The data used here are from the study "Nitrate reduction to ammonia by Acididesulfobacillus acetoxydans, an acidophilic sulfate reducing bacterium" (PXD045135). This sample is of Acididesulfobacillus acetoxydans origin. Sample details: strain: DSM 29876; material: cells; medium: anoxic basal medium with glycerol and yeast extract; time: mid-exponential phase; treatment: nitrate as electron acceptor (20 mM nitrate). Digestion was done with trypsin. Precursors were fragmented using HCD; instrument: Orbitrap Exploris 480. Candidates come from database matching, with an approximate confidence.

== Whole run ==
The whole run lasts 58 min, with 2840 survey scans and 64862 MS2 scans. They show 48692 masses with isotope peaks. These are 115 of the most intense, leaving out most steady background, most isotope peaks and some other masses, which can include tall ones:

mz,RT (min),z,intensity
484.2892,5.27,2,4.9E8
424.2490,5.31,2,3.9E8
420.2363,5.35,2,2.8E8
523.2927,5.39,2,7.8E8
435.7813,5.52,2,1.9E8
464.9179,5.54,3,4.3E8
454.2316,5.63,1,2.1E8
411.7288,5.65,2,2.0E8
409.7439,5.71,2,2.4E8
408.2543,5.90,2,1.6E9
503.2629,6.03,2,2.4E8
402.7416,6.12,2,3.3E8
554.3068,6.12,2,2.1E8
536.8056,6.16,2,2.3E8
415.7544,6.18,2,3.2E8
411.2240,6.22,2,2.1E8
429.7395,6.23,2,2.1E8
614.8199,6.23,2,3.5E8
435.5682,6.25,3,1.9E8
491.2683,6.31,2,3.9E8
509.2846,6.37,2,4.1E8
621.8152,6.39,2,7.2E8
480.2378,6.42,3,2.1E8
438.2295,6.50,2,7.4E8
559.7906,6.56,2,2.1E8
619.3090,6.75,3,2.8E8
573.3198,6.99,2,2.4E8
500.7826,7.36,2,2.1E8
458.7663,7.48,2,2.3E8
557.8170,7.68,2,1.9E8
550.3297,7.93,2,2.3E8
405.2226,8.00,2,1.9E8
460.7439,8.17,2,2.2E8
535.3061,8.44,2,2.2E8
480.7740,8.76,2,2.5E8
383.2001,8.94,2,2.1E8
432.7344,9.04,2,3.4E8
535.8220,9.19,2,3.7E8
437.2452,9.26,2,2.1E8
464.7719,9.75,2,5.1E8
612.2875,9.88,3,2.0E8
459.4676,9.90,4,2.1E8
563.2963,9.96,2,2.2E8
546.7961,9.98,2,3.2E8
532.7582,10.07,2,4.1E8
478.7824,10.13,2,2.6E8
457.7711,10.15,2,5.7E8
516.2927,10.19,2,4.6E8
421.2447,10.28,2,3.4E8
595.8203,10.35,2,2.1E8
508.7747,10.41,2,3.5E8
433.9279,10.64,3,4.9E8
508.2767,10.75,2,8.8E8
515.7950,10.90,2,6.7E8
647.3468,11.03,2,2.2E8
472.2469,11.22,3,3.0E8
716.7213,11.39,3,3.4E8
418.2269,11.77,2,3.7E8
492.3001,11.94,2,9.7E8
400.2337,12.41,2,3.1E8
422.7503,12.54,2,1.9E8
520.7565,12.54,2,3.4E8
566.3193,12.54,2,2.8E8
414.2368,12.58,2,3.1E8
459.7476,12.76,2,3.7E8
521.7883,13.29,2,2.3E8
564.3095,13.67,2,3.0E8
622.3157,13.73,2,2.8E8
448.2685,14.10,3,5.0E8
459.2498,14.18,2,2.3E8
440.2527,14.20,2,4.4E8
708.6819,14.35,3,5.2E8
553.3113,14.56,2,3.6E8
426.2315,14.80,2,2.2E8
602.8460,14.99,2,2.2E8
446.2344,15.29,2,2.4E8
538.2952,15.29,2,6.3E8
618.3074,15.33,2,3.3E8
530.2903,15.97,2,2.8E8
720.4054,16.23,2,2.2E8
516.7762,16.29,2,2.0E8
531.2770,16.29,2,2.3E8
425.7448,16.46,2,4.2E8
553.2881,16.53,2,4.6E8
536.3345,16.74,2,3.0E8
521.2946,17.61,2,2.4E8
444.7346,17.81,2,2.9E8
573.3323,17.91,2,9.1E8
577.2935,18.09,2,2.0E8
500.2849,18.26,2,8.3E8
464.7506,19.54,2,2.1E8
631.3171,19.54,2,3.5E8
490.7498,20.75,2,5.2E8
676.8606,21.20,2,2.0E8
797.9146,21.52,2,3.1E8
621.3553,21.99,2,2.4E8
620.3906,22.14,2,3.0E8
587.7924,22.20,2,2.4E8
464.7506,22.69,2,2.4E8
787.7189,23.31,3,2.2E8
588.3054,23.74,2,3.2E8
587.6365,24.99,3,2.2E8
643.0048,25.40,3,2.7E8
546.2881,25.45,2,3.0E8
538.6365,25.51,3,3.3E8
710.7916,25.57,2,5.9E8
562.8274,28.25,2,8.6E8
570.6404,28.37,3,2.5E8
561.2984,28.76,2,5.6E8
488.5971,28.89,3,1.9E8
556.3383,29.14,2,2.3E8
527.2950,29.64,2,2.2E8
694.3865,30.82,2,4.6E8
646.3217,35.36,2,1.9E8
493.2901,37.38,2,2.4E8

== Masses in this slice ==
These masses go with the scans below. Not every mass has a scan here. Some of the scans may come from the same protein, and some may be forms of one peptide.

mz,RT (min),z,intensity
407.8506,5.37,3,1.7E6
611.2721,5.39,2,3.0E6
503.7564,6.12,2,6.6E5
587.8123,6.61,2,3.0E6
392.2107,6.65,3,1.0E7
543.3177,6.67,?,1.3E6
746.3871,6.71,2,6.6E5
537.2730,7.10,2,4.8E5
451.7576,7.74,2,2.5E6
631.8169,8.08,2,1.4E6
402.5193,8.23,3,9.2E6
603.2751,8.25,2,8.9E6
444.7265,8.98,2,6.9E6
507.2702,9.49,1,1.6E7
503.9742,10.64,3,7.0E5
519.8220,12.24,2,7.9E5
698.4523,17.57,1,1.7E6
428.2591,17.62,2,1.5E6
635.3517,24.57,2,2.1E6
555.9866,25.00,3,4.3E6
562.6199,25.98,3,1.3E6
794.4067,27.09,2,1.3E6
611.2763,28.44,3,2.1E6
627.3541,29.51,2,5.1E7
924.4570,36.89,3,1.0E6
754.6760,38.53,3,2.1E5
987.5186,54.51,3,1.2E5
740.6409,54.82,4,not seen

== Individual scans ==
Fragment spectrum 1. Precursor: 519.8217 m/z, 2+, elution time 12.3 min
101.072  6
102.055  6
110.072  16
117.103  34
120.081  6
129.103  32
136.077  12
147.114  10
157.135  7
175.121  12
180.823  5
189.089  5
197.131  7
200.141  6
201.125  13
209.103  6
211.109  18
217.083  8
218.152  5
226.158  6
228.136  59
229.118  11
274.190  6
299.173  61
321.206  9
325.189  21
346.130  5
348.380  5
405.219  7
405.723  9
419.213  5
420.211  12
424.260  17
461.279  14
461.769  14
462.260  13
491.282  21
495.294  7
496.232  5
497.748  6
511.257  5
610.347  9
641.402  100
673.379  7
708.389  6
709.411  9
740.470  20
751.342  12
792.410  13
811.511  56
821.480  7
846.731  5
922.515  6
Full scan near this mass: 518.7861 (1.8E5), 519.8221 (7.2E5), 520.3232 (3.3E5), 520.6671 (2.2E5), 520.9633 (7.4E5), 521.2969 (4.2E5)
Annotated peaks:
147.114,y1 +K
218.152,y2 +A
641.402,y6
321.206,y6++
740.470,y7 +V
811.511,y8 +A
228.136,b2 +VQ
299.173,b3 +A
495.294,b5 +VP
129.103,y1-H2O
201.125,y2-NH3
461.769,y9-NH3++
211.109,b2-NH3
200.141,a2
197.131,int(VP)
325.189,int(PVQ)
424.260,int(VPVQ)
101.072,immonium Q
Proposed peptide: VQAVPVQVAK
Reliability: 0.99
Source protein: RCC1 domain-containing protein, alpha-tubulin suppressor (DEACI_2872, A0A8S0W970)

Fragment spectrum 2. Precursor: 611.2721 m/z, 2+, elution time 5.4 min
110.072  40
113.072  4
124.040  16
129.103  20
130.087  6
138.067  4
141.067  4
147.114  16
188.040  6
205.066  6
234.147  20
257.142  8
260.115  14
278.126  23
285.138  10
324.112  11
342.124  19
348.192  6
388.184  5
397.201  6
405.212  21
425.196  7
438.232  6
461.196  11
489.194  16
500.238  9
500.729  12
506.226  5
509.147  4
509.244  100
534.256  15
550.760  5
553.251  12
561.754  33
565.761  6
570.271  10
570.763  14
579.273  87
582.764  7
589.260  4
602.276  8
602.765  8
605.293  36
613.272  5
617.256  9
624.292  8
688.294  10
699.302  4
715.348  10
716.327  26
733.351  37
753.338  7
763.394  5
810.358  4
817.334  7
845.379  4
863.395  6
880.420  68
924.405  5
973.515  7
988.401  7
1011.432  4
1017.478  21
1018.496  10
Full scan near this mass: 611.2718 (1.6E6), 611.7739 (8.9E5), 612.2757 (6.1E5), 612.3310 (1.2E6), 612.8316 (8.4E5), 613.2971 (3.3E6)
Annotated peaks:
147.114,y1 +K
234.147,y2 +S
348.192,y3 +N
405.212,y4 +G
534.256,y5 +E
605.293,y6 +A
733.351,y7 +Q
880.420,y8 +F
1017.478,y9 +H
509.244,y9++
582.764,y10++ +M(+15.99)
205.066,b2 +GM(+15.99)
342.124,b3 +H
489.194,b4 +F
617.256,b5 +Q
688.294,b6 +A
817.334,b7 +E
988.401,b9 +GN
129.103,y1-H2O
130.087,y1-NH3
388.184,y4-NH3
715.348,y7-H2O
716.327,y7-NH3
863.395,y8-NH3
500.238,y9-H2O++
500.729,y9-NH3++
550.760,y10-CH4SO++
141.067,b2-CH4SO
278.126,b3-CH4SO
324.112,b3-H2O
425.196,b4-CH4SO
553.251,b5-CH4SO
624.292,b6-CH4SO
753.338,b7-CH4SO
810.358,b8-CH4SO
924.405,b9-CH4SO
1011.432,b10-CH4SO
461.196,a4
589.260,a5
579.273,parent-CH4SO++
602.276,parent-H2O++
602.765,parent-NH3++
257.142,int(HF-CO)
285.138,int(HF)
110.072,immonium H
Proposed peptide: GM(+15.99)HFQAEGNSK
Reliability: 0.99
Source protein: OsmC protein (DEACI_2535, A0A8S0Y3A5)

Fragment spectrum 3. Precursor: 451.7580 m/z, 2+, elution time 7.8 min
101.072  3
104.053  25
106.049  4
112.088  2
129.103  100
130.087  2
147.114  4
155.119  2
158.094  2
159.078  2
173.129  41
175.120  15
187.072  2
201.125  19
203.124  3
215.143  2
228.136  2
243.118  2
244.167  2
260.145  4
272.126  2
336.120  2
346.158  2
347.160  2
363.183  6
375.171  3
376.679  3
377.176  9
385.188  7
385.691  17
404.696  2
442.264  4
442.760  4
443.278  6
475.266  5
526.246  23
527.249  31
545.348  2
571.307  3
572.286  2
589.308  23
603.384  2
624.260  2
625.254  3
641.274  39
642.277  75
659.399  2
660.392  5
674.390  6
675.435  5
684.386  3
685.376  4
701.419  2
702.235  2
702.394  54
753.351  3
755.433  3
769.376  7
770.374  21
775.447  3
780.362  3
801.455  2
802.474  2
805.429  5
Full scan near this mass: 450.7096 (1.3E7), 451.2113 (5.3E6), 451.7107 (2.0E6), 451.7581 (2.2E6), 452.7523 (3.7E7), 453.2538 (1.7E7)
Annotated peaks:
175.120,y1 +R
475.266,y4 +NSV
589.308,y5 +N
702.394,y6 +I
801.455,y7 +V
201.125,b2 +TV
158.094,y1-NH3
572.286,y5-NH3
684.386,y6-H2O
173.129,a2
112.088,immonium R-NH3
Proposed peptide: TVINNSVR
Reliability: 0.99
Source protein: ATPase (DEACI_0203, A0A8S0XUM4)
Probably mixed in: MKDYGMR (2+), giving b2 260.145, y3 363.183, b3 375.171, y4 526.246, y5 641.274, y6 769.376

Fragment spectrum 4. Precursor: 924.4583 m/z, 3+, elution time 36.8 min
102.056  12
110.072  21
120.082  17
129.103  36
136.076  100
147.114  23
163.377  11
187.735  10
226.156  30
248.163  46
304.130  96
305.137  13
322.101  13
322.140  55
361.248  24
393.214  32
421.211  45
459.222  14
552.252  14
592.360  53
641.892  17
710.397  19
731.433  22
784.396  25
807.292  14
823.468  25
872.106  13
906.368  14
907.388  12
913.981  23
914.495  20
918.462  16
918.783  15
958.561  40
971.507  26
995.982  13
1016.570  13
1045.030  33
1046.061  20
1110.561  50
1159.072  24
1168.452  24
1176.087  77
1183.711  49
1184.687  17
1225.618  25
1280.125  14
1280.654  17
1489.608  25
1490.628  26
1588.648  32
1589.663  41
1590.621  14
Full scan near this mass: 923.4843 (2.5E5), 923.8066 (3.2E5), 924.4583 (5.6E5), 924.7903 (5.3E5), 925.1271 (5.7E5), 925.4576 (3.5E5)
Annotated peaks:
147.114,y1 +K
248.163,y2 +T
361.248,y3 +I
731.433,y7
958.561,y9 +NI
1183.711,y11 +PK
592.360,y11++
641.892,y12++ +V
913.981,y16++
971.507,y17++ +D
1045.030,y18++ +F
1110.561,y19++ +M
1176.087,y20++ +M
1225.618,y21++ +V
322.140,b3 +GTY
421.211,b4 +V
552.252,b5 +M
1588.648,b13
129.103,y1-H2O
304.130,b3-H2O
393.214,a4
918.462,parent-H2O+++
918.783,parent-NH3+++
226.156,int(PK)
102.056,immonium E
110.072,immonium H
120.082,immonium F
136.076,immonium Y
1589.663,b13 iso1
Proposed peptide: GTYVMMFDHYEDVPKNIAEGIITK
Reliability: 0.99
Source protein: Elongation factor G (fusA, A0A8S0W1Y7)

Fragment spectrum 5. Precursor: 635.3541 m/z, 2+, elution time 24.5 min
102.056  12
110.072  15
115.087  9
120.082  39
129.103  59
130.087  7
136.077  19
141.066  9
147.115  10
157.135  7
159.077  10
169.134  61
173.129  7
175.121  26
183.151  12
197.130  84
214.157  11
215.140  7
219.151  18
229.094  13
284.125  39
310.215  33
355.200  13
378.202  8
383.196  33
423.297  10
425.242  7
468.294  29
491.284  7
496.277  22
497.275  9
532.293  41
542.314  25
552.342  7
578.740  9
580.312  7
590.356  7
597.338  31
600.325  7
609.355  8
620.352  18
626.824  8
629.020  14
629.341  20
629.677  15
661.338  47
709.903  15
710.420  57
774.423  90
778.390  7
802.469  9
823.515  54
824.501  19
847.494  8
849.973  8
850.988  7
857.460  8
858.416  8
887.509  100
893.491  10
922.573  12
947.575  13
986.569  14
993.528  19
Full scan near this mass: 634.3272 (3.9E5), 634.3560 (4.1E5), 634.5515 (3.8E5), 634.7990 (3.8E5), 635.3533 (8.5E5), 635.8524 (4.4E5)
Annotated peaks:
175.121,y1 +R
532.293,y4 +PIM(+15.99)
661.338,y5 +E
774.423,y6 +L
887.509,y7 +I
986.569,y8 +V
542.314,y9++ +P
284.125,b3 +ADP
383.196,b4 +V
496.277,b5 +I
609.355,b6 +L
468.294,y4-CH4SO
597.338,y5-CH4SO
710.420,y6-CH4SO
922.573,y8-CH4SO
159.077,a2
355.200,a4
626.824,parent-NH3++
310.215,int(PVI)
423.297,int(PVIL)
425.242,int(DPVI)
552.342,int(PVILE)
102.056,immonium E
Proposed peptide: ADPVILEPIM(+15.99)R
Reliability: 0.99
Source protein: Elongation factor G (fusA, A0A8S0W1Y7)

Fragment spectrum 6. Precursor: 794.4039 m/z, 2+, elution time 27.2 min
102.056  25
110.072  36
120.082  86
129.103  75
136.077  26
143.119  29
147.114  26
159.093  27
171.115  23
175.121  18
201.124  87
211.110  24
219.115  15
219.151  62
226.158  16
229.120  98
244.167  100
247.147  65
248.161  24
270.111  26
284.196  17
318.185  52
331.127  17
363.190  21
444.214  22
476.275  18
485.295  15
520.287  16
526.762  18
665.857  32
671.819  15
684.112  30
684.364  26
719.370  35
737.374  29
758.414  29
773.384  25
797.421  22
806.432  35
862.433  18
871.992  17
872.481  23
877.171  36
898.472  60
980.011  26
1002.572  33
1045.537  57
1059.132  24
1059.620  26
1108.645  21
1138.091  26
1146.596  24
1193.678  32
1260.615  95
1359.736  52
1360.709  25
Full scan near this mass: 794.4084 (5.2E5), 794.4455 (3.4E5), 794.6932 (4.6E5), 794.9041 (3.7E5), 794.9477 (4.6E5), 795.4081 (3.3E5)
Annotated peaks:
147.114,y1 +K
248.161,y2 +T
363.190,y3 +D
476.275,y4 +L
1045.537,y9
1260.615,y12 +GGT
229.120,b2 +EV
129.103,y1-H2O
211.110,b2-H2O
773.384,b8-H2O
102.056,a1
201.124,a2
120.082,immonium F
136.077,immonium Y
Proposed peptide: EVVGGTFTSYALDTK
Reliability: 0.99
Source protein: RCC1 domain-containing protein, alpha-tubulin suppressor (DEACI_2872, A0A8S0W970)

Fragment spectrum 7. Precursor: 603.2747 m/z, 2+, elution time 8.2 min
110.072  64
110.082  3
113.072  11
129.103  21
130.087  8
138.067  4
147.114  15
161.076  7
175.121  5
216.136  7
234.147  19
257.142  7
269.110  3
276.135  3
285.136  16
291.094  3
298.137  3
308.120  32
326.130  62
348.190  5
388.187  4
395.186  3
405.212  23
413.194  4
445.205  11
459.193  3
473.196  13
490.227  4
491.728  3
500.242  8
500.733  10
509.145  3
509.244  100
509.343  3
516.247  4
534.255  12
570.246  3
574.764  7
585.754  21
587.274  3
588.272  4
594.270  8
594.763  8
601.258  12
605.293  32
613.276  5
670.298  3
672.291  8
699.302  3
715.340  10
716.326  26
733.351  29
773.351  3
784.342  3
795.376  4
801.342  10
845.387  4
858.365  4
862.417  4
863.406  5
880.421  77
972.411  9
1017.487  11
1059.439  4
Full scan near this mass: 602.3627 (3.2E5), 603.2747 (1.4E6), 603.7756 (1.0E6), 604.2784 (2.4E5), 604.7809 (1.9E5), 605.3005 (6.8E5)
Relative to scan 2, the neutral mass is about 15.99 Da lighter. The peaks in common include that scan's y3, y4, y5, y6, y7, y8, y9 and y9++. Shifted by that mass: scan 2's b3 to 326.130, b4 to 473.196, b5 to 601.258, b6 to 672.291, b7 to 801.342.
Annotated peaks:
147.114,y1 +K
234.147,y2 +S
348.190,y3 +N
405.212,y4 +G
534.255,y5 +E
605.293,y6 +A
733.351,y7 +Q
880.421,y8 +F
1017.487,y9 +H
509.244,y9++
574.764,y10++ +M
326.130,b3 +GMH
473.196,b4 +F
601.258,b5 +Q
672.291,b6 +A
801.342,b7 +E
858.365,b8 +G
972.411,b9 +N
1059.439,b10 +S
129.103,y1-H2O
130.087,y1-NH3
216.136,y2-H2O
388.187,y4-NH3
516.247,y5-H2O
588.272,y6-NH3
715.340,y7-H2O
716.326,y7-NH3
862.417,y8-H2O
500.242,y9-H2O++
500.733,y9-NH3++
308.120,b3-H2O
161.076,a2
298.137,a3
445.205,a4
594.270,parent-H2O++
594.763,parent-NH3++
257.142,int(HF-CO)
269.110,int(MH)
276.135,int(FQ)
285.136,int(HF)
413.194,int(HFQ)
110.072,immonium H
Proposed peptide: GMHFQAEGNSK
Reliability: 0.99
Source protein: OsmC protein (DEACI_2535, A0A8S0Y3A5)

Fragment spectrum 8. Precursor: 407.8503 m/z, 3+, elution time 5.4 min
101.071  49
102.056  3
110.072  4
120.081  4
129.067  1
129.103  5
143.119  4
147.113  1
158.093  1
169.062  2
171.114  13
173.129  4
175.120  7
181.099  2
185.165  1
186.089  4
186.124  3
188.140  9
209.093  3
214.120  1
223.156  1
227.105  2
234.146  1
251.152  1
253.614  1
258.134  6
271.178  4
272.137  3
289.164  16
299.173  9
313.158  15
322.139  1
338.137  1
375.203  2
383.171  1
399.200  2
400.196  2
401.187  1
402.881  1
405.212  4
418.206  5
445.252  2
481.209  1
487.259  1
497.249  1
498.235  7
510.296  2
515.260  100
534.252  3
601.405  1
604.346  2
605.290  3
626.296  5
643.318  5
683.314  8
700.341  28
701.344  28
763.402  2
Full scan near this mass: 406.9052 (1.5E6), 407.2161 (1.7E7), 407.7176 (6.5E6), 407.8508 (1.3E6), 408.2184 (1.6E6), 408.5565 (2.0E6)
Same neutral mass as scan 2, at another charge and at about the same time. Recurring here: scan 2's y1, y2, y4, y5 and y6.
Annotated peaks:
147.113,y1 +K
234.146,y2 +S
405.212,y4 +GN
534.252,y5 +E
605.290,y6 +A
129.103,y1-H2O
101.071,immonium Q
102.056,immonium E
110.072,immonium H
120.081,immonium F
Proposed peptide: GM(+15.99)HFQAEGNSK
Reliability: 0.90
Source protein: OsmC protein (DEACI_2535, A0A8S0Y3A5)
Probably mixed in: LGQPENR (2+), giving b2 171.114, y1 175.120, y2 289.164, b3 299.173, y3 418.206, y4 515.260, y5 643.318, y6 700.341

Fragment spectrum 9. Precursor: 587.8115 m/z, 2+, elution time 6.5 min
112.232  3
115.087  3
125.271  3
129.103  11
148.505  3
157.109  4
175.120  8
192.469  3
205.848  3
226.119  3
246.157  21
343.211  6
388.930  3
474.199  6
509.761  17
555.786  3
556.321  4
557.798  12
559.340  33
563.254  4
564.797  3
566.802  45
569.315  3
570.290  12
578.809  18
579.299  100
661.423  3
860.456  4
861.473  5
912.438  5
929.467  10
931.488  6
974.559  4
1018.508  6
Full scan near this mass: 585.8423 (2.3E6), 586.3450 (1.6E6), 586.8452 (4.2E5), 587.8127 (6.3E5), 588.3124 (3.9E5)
Annotated peaks:
175.120,y1 +R
246.157,y2 +A
1018.508,y9
509.761,y9++
929.467,b8
157.109,y1-H2O
912.438,b8-NH3
578.809,parent-H2O++
579.299,parent-NH3++
Proposed peptide: RGRIEGMEAR
Reliability: 0.90
Source protein: Elongation factor G (fusA, A0A8S0W1Y7)

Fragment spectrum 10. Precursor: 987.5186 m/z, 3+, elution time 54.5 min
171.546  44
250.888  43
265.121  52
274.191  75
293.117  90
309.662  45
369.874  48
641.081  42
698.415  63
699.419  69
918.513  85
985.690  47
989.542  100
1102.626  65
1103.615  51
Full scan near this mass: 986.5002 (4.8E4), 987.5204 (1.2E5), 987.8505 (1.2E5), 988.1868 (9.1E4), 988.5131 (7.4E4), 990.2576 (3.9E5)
Annotated peaks:
274.191,y2 +VR
698.415,y6
918.513,y8 +GY
989.542,y9 +A
1102.626,y10 +L
293.117,b2 +EY
265.121,a2
699.419,y6 iso1
Proposed peptide: EYIPAIGAGIEEAMQNGILAGYPVLDVR selected as M+1
Reliability: 0.40
Could also be: EYIPAIGAGIEEAMQN(+0.98)GILAGYPVLDVR 0.15
Source protein: Elongation factor G (fusA, A0A8S0W1Y7), if the peptide is right

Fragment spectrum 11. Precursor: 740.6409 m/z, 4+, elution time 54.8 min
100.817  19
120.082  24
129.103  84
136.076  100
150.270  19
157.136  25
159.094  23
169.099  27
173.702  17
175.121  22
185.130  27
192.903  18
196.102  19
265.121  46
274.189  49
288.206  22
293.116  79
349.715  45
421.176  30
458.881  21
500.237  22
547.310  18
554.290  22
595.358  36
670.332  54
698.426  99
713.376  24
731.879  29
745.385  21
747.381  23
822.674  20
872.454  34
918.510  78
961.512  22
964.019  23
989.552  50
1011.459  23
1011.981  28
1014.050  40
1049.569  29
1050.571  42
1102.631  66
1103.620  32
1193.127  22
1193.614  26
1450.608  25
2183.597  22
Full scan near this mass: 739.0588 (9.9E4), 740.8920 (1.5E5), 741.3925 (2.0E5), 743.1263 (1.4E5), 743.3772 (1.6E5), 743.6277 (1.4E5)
Annotated peaks:
175.121,y1 +R
274.189,y2 +V
698.426,y6
349.715,y6++
918.510,y8 +GY
989.552,y9 +A
1102.631,y10 +L
1193.614,y23++
293.116,b2 +EY
872.454,b9
265.121,a2
157.136,int(AI-CO)
169.099,int(PA)
185.130,int(AI)
136.076,immonium Y
Proposed peptide: EYIPAIGAGIEEAMQNGILAGYPVLDVR
Reliability: 0.90
Source protein: Elongation factor G (fusA, A0A8S0W1Y7)

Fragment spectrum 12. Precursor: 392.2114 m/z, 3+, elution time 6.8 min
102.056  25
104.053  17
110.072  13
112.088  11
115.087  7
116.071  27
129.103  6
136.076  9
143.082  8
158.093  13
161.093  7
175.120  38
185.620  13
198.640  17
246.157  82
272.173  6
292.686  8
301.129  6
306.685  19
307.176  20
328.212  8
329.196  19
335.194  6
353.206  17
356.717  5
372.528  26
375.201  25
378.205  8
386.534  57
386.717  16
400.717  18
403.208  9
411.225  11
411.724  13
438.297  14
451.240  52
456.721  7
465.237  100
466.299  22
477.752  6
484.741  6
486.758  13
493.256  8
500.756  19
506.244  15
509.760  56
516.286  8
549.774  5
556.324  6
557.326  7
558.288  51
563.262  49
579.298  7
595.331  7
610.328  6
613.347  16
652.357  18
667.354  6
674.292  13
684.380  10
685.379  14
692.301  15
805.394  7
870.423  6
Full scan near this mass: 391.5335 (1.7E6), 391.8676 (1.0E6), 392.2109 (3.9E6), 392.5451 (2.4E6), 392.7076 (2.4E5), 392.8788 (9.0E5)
The same neutral mass as scan 9, at another charge and at about the same time. The peaks in common include that scan's y1, y2 and y9++.
Annotated peaks:
175.120,y1 +R
246.157,y2 +A
375.201,y3 +E
506.244,y4 +M
563.262,y5 +G
692.301,y6 +E
805.394,y7 +I
509.760,y9++ +GR
185.620,b3++ +RGR
306.685,b5++ +IE
335.194,b6++ +G
400.717,b7++ +M
465.237,b8++ +E
500.756,b9++ +A
158.093,y1-NH3
674.292,y6-H2O
353.206,b3-NH3
595.331,b5-NH3
652.357,b6-NH3
456.721,b8-NH3++
386.534,parent-NH3+++
102.056,immonium E
104.053,immonium M
112.088,immonium R-NH3
Proposed peptide: RGRIEGMEAR
Reliability: 0.99
Source protein: Elongation factor G (fusA, A0A8S0W1Y7)

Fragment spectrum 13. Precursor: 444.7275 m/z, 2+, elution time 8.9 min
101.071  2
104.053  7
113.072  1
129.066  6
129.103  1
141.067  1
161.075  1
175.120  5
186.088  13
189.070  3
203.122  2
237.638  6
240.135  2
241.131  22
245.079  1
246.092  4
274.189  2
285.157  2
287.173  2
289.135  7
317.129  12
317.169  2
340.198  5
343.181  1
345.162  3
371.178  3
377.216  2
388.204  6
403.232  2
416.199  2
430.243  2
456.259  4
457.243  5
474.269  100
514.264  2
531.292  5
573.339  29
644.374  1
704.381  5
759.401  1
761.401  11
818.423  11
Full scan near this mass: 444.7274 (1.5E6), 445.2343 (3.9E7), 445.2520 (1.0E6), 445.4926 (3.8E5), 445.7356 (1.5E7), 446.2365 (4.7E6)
Annotated peaks:
175.120,y1 +R
274.189,y2 +V
403.232,y3 +E
531.292,y4 +Q
644.374,y5 +I
759.401,y6 +D
245.079,b2 +ED
514.264,y4-NH3
101.071,immonium Q
Proposed peptide: EDIQEVR
Reliability: 0.90
Source protein: Elongation factor G (fusA, A0A8S0W1Y7)
Probably mixed in: AGGMVPTTR (2+), giving b2 129.066, b3 186.088, b4 317.129, y3 377.216, b5 416.199, y4 474.269, y5 573.339, y6 704.381, y7 761.401, y8 818.423

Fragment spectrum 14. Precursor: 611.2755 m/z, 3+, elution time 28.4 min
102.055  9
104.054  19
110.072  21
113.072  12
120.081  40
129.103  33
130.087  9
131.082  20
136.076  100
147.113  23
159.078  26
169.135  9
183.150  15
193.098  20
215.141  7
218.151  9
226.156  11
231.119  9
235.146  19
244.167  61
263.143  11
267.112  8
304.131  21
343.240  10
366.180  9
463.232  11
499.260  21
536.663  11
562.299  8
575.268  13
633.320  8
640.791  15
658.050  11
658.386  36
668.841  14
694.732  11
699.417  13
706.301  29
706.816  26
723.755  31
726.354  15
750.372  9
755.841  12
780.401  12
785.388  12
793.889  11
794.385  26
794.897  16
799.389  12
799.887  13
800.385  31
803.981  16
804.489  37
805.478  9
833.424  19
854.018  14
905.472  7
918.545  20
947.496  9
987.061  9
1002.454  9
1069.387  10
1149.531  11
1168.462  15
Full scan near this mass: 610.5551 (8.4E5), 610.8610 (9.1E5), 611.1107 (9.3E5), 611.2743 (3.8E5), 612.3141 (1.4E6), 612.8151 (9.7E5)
Compared with scan 4, the neutral mass is about 939.55 Da lighter. Recurring here: scan 4's y1. Moved by the same mass, divided by the ion's charge: scan 4's y11 to 244.167 (y2 here), y18++ to 575.268 (y9++ here), y19++ to 640.791 (y10++ here), y20++ to 706.301 (y11++ here), y21++ to 755.841 (y12++ here).
Annotated peaks:
147.113,y1 +K
244.167,y2 +P
343.240,y3 +V
750.372,y6 +YED
1002.454,y8 +DH
1149.531,y9 +F
575.268,y9++
640.791,y10++ +M
706.301,y11++ +M
755.841,y12++ +V
159.078,b2 +GT
129.103,y1-H2O
130.087,y1-NH3
226.156,y2-H2O
304.131,b3-H2O
131.082,a2
102.055,immonium E
104.054,immonium M
110.072,immonium H
120.081,immonium F
136.076,immonium Y
Proposed peptide: GTYVMMFDHYEDVPK
Reliability: 0.99
Source protein: Elongation factor G (fusA, A0A8S0W1Y7)

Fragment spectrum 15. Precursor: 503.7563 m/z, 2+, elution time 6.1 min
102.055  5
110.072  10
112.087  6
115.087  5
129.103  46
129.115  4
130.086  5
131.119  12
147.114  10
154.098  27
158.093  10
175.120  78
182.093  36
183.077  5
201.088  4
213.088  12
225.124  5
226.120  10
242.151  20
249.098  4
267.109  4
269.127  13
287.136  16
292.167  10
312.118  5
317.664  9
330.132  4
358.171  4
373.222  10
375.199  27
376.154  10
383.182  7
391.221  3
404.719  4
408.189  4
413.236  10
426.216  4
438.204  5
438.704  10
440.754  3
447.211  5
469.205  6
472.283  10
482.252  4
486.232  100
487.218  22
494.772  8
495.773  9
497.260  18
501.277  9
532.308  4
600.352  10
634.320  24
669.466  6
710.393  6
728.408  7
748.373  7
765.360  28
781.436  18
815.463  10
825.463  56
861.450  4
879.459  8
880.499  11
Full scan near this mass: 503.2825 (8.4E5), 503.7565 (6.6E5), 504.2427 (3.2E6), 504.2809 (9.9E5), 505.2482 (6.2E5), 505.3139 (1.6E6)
Annotated peaks:
175.120,y1 +R
497.260,y4 +ANH
634.320,y5 +H
317.664,y5++
765.360,y6 +M
383.182,y6++
447.211,y7++ +Q
242.151,b2 +LQ
158.093,y1-NH3
438.704,y7-NH3++
225.124,b2-NH3
408.189,b7-NH3++
110.072,immonium H
112.087,immonium R-NH3
129.115,immonium R
Proposed peptide: LQMHANHR
Reliability: 0.99
Source protein: Elongation factor G (fusA, A0A8S0W1Y7)

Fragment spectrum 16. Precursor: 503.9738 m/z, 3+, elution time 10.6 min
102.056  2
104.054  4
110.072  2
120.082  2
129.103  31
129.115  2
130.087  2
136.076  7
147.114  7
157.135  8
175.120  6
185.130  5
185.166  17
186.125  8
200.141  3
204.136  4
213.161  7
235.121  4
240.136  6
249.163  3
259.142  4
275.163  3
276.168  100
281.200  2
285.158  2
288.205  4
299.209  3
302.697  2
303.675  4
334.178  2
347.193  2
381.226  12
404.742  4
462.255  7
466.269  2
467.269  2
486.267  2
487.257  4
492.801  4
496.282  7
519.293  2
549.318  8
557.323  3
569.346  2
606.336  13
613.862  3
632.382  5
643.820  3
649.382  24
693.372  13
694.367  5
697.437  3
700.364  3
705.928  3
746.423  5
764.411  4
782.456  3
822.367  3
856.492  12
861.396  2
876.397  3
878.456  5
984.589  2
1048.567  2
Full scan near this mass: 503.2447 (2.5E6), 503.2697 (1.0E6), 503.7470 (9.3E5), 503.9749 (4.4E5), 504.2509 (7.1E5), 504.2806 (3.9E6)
Annotated peaks:
147.114,y1 +K
204.136,y2 +G
856.492,y8
984.589,y9 +K
492.801,y9++
557.323,y10++ +E
613.862,y11++ +L
649.382,y12++ +A
705.928,y13++ +I
213.161,b2 +VI
129.103,y1-H2O
130.087,y1-NH3
185.166,a2
102.056,immonium E
Proposed peptide: VIALEKPQKGEIGK
Reliability: 0.99
Source protein: ATPase (DEACI_0203, A0A8S0XUM4)
Probably mixed in: GKLYGLNASGPAPHK (3+), giving b2 186.125, b3 299.209, y3 381.226, b5 519.293, y5 549.318, y6 606.336, b6 632.382, y7 693.372, b7 746.423, y8 764.411, y9 878.456

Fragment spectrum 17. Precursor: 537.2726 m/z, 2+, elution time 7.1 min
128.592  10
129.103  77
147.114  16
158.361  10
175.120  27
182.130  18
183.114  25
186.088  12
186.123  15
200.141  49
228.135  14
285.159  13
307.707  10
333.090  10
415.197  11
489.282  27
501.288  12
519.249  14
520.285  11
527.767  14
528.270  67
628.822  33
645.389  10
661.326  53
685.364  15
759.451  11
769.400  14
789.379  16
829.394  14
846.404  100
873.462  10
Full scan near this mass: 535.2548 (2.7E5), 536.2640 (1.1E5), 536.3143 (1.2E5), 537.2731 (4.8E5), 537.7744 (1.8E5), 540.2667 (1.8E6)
Annotated peaks:
175.120,y1 +R
489.282,y4 +LNS
661.326,y6 +GD
789.379,y7 +Q
846.404,y8 +G
228.135,b2 +QV
285.159,b3 +G
829.394,y8-NH3
415.197,y8-NH3++
200.141,a2
528.270,parent-H2O++
186.088,int(GQ)
Proposed peptide: QVGQGDLNSR
Reliability: 0.99
Source protein: histidine kinase (DEACI_0137, A0A8S0WVD4)

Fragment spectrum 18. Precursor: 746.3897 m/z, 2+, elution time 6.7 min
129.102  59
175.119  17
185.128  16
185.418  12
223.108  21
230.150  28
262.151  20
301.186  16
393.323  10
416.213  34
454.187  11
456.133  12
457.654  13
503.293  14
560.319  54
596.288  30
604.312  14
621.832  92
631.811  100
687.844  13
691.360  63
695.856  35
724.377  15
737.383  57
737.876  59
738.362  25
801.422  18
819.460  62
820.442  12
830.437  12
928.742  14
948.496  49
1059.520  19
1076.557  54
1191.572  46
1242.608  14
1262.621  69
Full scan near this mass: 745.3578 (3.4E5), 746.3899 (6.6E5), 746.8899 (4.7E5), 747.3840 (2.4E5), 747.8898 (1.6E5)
Annotated peaks:
175.119,y1 +R
262.151,y2 +S
503.293,y5 +GAL
560.319,y6 +G
691.360,y7 +M
819.460,y8 +K
948.496,y9 +E
1076.557,y10 +Q
1191.572,y11 +D
596.288,y11++
1262.621,y12 +A
631.811,y12++
695.856,y13++ +K
230.150,b2 +TK
301.186,b3 +A
416.213,b4 +D
801.422,b7 +QEK
1059.520,y10-NH3
737.383,parent-H2O++
737.876,parent-NH3++
185.128,int(AL)
Proposed peptide: TKADQEKMGGALSR
Reliability: 0.99
Source protein: Elongation factor G (fusA, A0A8S0W1Y7)

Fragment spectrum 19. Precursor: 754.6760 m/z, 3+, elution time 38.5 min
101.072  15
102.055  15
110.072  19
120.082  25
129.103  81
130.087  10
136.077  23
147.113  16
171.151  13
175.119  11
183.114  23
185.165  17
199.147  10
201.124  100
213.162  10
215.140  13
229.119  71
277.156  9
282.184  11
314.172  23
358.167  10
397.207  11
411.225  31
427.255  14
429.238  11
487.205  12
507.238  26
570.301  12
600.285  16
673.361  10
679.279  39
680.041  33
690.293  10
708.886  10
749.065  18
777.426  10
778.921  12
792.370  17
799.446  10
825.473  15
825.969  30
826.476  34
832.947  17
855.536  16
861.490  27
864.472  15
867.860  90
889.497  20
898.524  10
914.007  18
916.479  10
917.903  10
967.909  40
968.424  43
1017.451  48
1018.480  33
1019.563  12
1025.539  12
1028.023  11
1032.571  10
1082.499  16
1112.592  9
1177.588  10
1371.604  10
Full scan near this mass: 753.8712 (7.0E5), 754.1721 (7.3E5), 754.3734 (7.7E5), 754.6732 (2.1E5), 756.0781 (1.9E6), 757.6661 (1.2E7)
Annotated peaks:
175.119,y1 +R
507.238,y4 +MNS
679.279,y6 +GD
792.370,y7 +I
690.293,y12++
867.860,y15++ +PEE
967.909,y17++ +TV
1017.451,y18++ +V
229.119,b2 +VE
429.238,b4 +VT
411.225,b4-H2O
201.124,a2
102.055,immonium E
136.077,immonium Y
Proposed peptide: VEVTVPEEYMGDVIGDMNSR + a sodium ion in place of a proton (+21.982 Da) (site open)
Reliability: 0.40
Source protein: Elongation factor G (fusA, A0A8S0W1Y7), if the peptide is right

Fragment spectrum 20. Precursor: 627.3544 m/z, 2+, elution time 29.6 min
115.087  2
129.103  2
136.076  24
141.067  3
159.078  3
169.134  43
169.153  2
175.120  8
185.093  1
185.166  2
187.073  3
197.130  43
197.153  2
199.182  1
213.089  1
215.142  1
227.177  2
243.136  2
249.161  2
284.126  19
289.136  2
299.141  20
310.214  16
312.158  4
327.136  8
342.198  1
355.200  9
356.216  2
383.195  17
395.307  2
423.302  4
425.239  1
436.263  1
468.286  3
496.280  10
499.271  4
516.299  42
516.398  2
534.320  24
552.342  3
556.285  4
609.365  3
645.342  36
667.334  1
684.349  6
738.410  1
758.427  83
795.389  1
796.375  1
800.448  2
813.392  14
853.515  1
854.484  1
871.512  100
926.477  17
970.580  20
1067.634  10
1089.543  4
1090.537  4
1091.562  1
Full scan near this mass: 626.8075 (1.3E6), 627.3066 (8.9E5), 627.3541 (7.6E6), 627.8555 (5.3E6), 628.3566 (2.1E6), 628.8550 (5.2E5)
Against scan 5, the neutral mass is about 16.00 Da lighter. The peaks in common include scan 5's b3, b4, b5, b6 and y1. Moved by the same mass: scan 5's y4 to 516.299, y5 to 645.342, y6 to 758.427, y7 to 871.512, y8 to 970.580.
Annotated peaks:
175.120,y1 +R
516.299,y4 +PIM
645.342,y5 +E
758.427,y6 +L
871.512,y7 +I
436.263,y7++
970.580,y8 +V
1067.634,y9 +P
534.320,y9++
187.073,b2 +AD
284.126,b3 +P
383.195,b4 +V
496.280,b5 +I
609.365,b6 +L
738.410,b7 +E
289.136,y2-NH3
499.271,y4-NH3
854.484,y7-NH3
159.078,a2
355.200,a4
468.286,a5
169.134,int(PV-CO)
185.093,int(DP-CO)
197.130,int(PV)
199.182,int(IL-CO)
213.089,int(DP)
215.142,int(LE-CO)
227.177,int(IL)
243.136,int(LE)
310.214,int(PVI)
312.158,int(DPV)
423.302,int(PVIL)
425.239,int(DPVI)
552.342,int(PVILE)
Proposed peptide: ADPVILEPIMR
Reliability: 0.99
Source protein: Elongation factor G (fusA, A0A8S0W1Y7)
Probably mixed in: YYIEQYFAR (2+), giving b2 327.136, y5 684.349, y6 813.392, y7 926.477, y8 1089.543

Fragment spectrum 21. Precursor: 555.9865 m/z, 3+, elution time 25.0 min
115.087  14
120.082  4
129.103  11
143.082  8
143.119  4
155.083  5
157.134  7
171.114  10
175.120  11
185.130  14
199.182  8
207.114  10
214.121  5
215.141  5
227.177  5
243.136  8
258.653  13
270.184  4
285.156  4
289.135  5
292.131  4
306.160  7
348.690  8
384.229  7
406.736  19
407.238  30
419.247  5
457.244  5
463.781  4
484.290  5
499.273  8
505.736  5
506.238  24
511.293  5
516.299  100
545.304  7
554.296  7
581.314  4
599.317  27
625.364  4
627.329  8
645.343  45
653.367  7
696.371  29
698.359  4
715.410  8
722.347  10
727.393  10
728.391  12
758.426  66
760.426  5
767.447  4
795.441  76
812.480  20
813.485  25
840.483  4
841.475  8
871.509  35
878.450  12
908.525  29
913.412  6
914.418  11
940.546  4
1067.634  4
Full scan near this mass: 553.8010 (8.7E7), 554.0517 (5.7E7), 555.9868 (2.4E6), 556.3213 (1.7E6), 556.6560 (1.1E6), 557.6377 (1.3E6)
Relative to scan 20, this peptide measures about 412.24 Da heavier. The peaks in common include that scan's y1, y4, y5, y6, y7 and y9. Shifted by that mass: scan 20's b2 to 599.317 (b7 here), b3 to 696.371 (b8 here), b4 to 795.441 (b9 here), b5 to 908.525 (b10 here).
Annotated peaks:
175.120,y1 +R
306.160,y2 +M
419.247,y3 +I
516.299,y4 +P
258.653,y4++
645.343,y5 +E
758.426,y6 +L
871.509,y7 +I
1067.634,y9 +PV
143.082,b2 +AA
214.121,b3 +A
285.156,b4 +A
484.290,b6 +KA
599.317,b7 +D
696.371,b8 +P
348.690,b8++
795.441,b9 +V
908.525,b10 +I
289.135,y2-NH3
499.273,y4-NH3
627.329,y5-H2O
115.087,a2
767.447,a9
199.182,int(IL-CO)
215.141,int(LE-CO)
227.177,int(IL)
243.136,int(LE)
Proposed peptide: AAAAKADPVILEPIMR
Reliability: 0.99
Source protein: Elongation factor G (fusA, A0A8S0W1Y7)

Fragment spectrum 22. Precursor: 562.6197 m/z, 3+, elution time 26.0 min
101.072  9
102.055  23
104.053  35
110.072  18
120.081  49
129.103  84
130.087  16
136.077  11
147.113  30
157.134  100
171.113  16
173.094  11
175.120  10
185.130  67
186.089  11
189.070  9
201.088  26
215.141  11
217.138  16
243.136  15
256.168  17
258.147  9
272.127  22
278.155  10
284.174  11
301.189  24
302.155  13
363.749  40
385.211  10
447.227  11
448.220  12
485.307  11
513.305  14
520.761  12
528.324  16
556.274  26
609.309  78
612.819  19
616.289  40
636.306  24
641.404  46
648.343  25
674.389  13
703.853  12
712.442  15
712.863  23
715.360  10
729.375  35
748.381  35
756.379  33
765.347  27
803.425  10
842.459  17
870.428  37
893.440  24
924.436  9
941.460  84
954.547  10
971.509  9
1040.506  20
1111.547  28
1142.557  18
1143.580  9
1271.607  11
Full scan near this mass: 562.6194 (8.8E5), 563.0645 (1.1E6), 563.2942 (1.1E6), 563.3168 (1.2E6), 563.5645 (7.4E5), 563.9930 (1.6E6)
Annotated peaks:
147.113,y1 +K
284.174,y2 +H
616.289,y5 +SNM
729.375,y6 +I
842.459,y7 +L
971.509,y8 +E
1142.557,y10 +GN
636.306,y11++ +E
171.113,b2 +IG
302.155,b3 +M
1271.607,b12
129.103,y1-H2O
130.087,y1-NH3
102.055,immonium E
104.053,immonium M
110.072,immonium H
Proposed peptide: IGMIEGNELISNMHK
Reliability: 0.99
Source protein: Uncharacterized protein (DEACI_0020, A0A8S0XD43)
Probably mixed in: ALANFPAYMK (2+), giving b2 185.130, b3 256.168, y2 278.155, y5 609.309, y6 756.379, y8 941.460

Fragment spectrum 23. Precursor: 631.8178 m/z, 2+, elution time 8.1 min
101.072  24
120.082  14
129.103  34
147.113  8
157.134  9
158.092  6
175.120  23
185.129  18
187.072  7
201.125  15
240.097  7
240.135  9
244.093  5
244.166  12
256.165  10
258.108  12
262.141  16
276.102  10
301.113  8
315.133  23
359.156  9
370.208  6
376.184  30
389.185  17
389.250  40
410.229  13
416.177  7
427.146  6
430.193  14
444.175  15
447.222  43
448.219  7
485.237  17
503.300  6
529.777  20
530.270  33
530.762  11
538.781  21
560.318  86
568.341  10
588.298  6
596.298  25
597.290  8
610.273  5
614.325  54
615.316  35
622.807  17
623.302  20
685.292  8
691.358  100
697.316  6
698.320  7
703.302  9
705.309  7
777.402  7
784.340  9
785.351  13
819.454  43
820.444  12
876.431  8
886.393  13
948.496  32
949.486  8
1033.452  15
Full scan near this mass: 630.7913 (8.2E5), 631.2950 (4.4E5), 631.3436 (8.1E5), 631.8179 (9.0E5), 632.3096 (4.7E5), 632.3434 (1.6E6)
Relative to scan 18, the neutral mass is about 229.14 Da lighter. Shared peaks include scan 18's y1, y5, y6, y7, y8, y9 and y11++. Shifted by that mass: that scan's b4 to 187.072 (b2 here).
Annotated peaks:
175.120,y1 +R
503.300,y5
560.318,y6 +G
691.358,y7 +M
819.454,y8 +K
410.229,y8++
948.496,y9 +E
538.781,y10++ +Q
596.298,y11++ +D
187.072,b2 +AD
315.133,b3 +Q
444.175,b4 +E
703.302,b6 +KM
158.092,y1-NH3
529.777,y10-H2O++
530.270,y10-NH3++
427.146,b4-NH3
685.292,b6-H2O
416.177,a4
622.807,parent-H2O++
623.302,parent-NH3++
157.134,int(AL-CO)
185.129,int(AL)
201.125,int(LS)
240.097,int(QE-H2O)
244.093,int(DQ)
258.108,int(QE)
389.185,int(EKM)
101.072,immonium Q
Proposed peptide: ADQEKMGGALSR
Reliability: 0.99
Source protein: Elongation factor G (fusA, A0A8S0W1Y7)

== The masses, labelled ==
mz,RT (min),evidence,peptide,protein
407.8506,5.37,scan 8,GM(+15.99)HFQAEGNSK,OsmC protein (A0A8S0Y3A5)
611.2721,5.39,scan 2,GM(+15.99)HFQAEGNSK,OsmC protein (A0A8S0Y3A5)
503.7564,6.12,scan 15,LQMHANHR,fusA
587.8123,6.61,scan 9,RGRIEGMEAR,fusA
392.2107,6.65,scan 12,RGRIEGMEAR,fusA
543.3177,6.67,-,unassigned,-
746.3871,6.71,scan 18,TKADQEKMGGALSR,fusA
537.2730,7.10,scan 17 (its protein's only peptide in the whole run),QVGQGDLNSR,histidine kinase (A0A8S0WVD4) (rests on one peptide)
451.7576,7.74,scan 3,TVINNSVR,ATPase (A0A8S0XUM4)
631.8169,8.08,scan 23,ADQEKMGGALSR,fusA
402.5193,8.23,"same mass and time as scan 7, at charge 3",GMHFQAEGNSK,OsmC protein (A0A8S0Y3A5)
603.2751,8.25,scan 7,GMHFQAEGNSK,OsmC protein (A0A8S0Y3A5)
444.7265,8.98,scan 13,EDIQEVR,fusA
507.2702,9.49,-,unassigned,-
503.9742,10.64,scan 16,VIALEKPQKGEIGK,ATPase (A0A8S0XUM4)
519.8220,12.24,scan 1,VQAVPVQVAK,"RCC1 domain-containing protein, alpha-tubulin suppressor (A0A8S0W970)"
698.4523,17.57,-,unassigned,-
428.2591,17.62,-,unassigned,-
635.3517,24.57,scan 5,ADPVILEPIM(+15.99)R,fusA
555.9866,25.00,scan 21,AAAAKADPVILEPIMR,fusA
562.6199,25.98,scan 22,IGMIEGNELISNMHK,Uncharacterized protein (A0A8S0XD43)
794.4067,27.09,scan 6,EVVGGTFTSYALDTK,"RCC1 domain-containing protein, alpha-tubulin suppressor (A0A8S0W970)"
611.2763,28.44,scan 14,GTYVMMFDHYEDVPK,fusA
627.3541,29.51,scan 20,ADPVILEPIMR,fusA
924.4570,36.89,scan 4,GTYVMMFDHYEDVPKNIAEGIITK,fusA
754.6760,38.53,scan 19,"VEVTVPEEYMGDVIGDMNSR, carrying a sodium ion in place of a proton (+21.982 Da) at an undetermined site (only a guess)","fusA, if the peptide is right"
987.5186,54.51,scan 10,EYIPAIGAGIEEAMQNGILAGYPVLDVR selected as M+1 (only a guess),"fusA, if the peptide is right"
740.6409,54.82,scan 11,EYIPAIGAGIEEAMQNGILAGYPVLDVR,fusA

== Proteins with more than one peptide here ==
- Scans 1 and 6: 2 peptides of RCC1 domain-containing protein, alpha-tubulin suppressor (DEACI_2872, A0A8S0W970). These scans cover residues 193-202 and 436-450 of its 547 residues.
- Scans 3 and 16: 2 peptides of ATPase (DEACI_0203, A0A8S0XUM4). These scans cover residues 241-254 and 291-298 of its 368 residues.
- Scans 4, 5, 9, 11, 12, 13, 14, 15, 18, 20, 21 and 23: 10 peptides of Elongation factor G (fusA, A0A8S0W1Y7). These scans cover residues 355-369, 415-428, 535-562, 590-605, 626-635 and 665-688 of its 692 residues. Scans 10 and 19 may belong here too.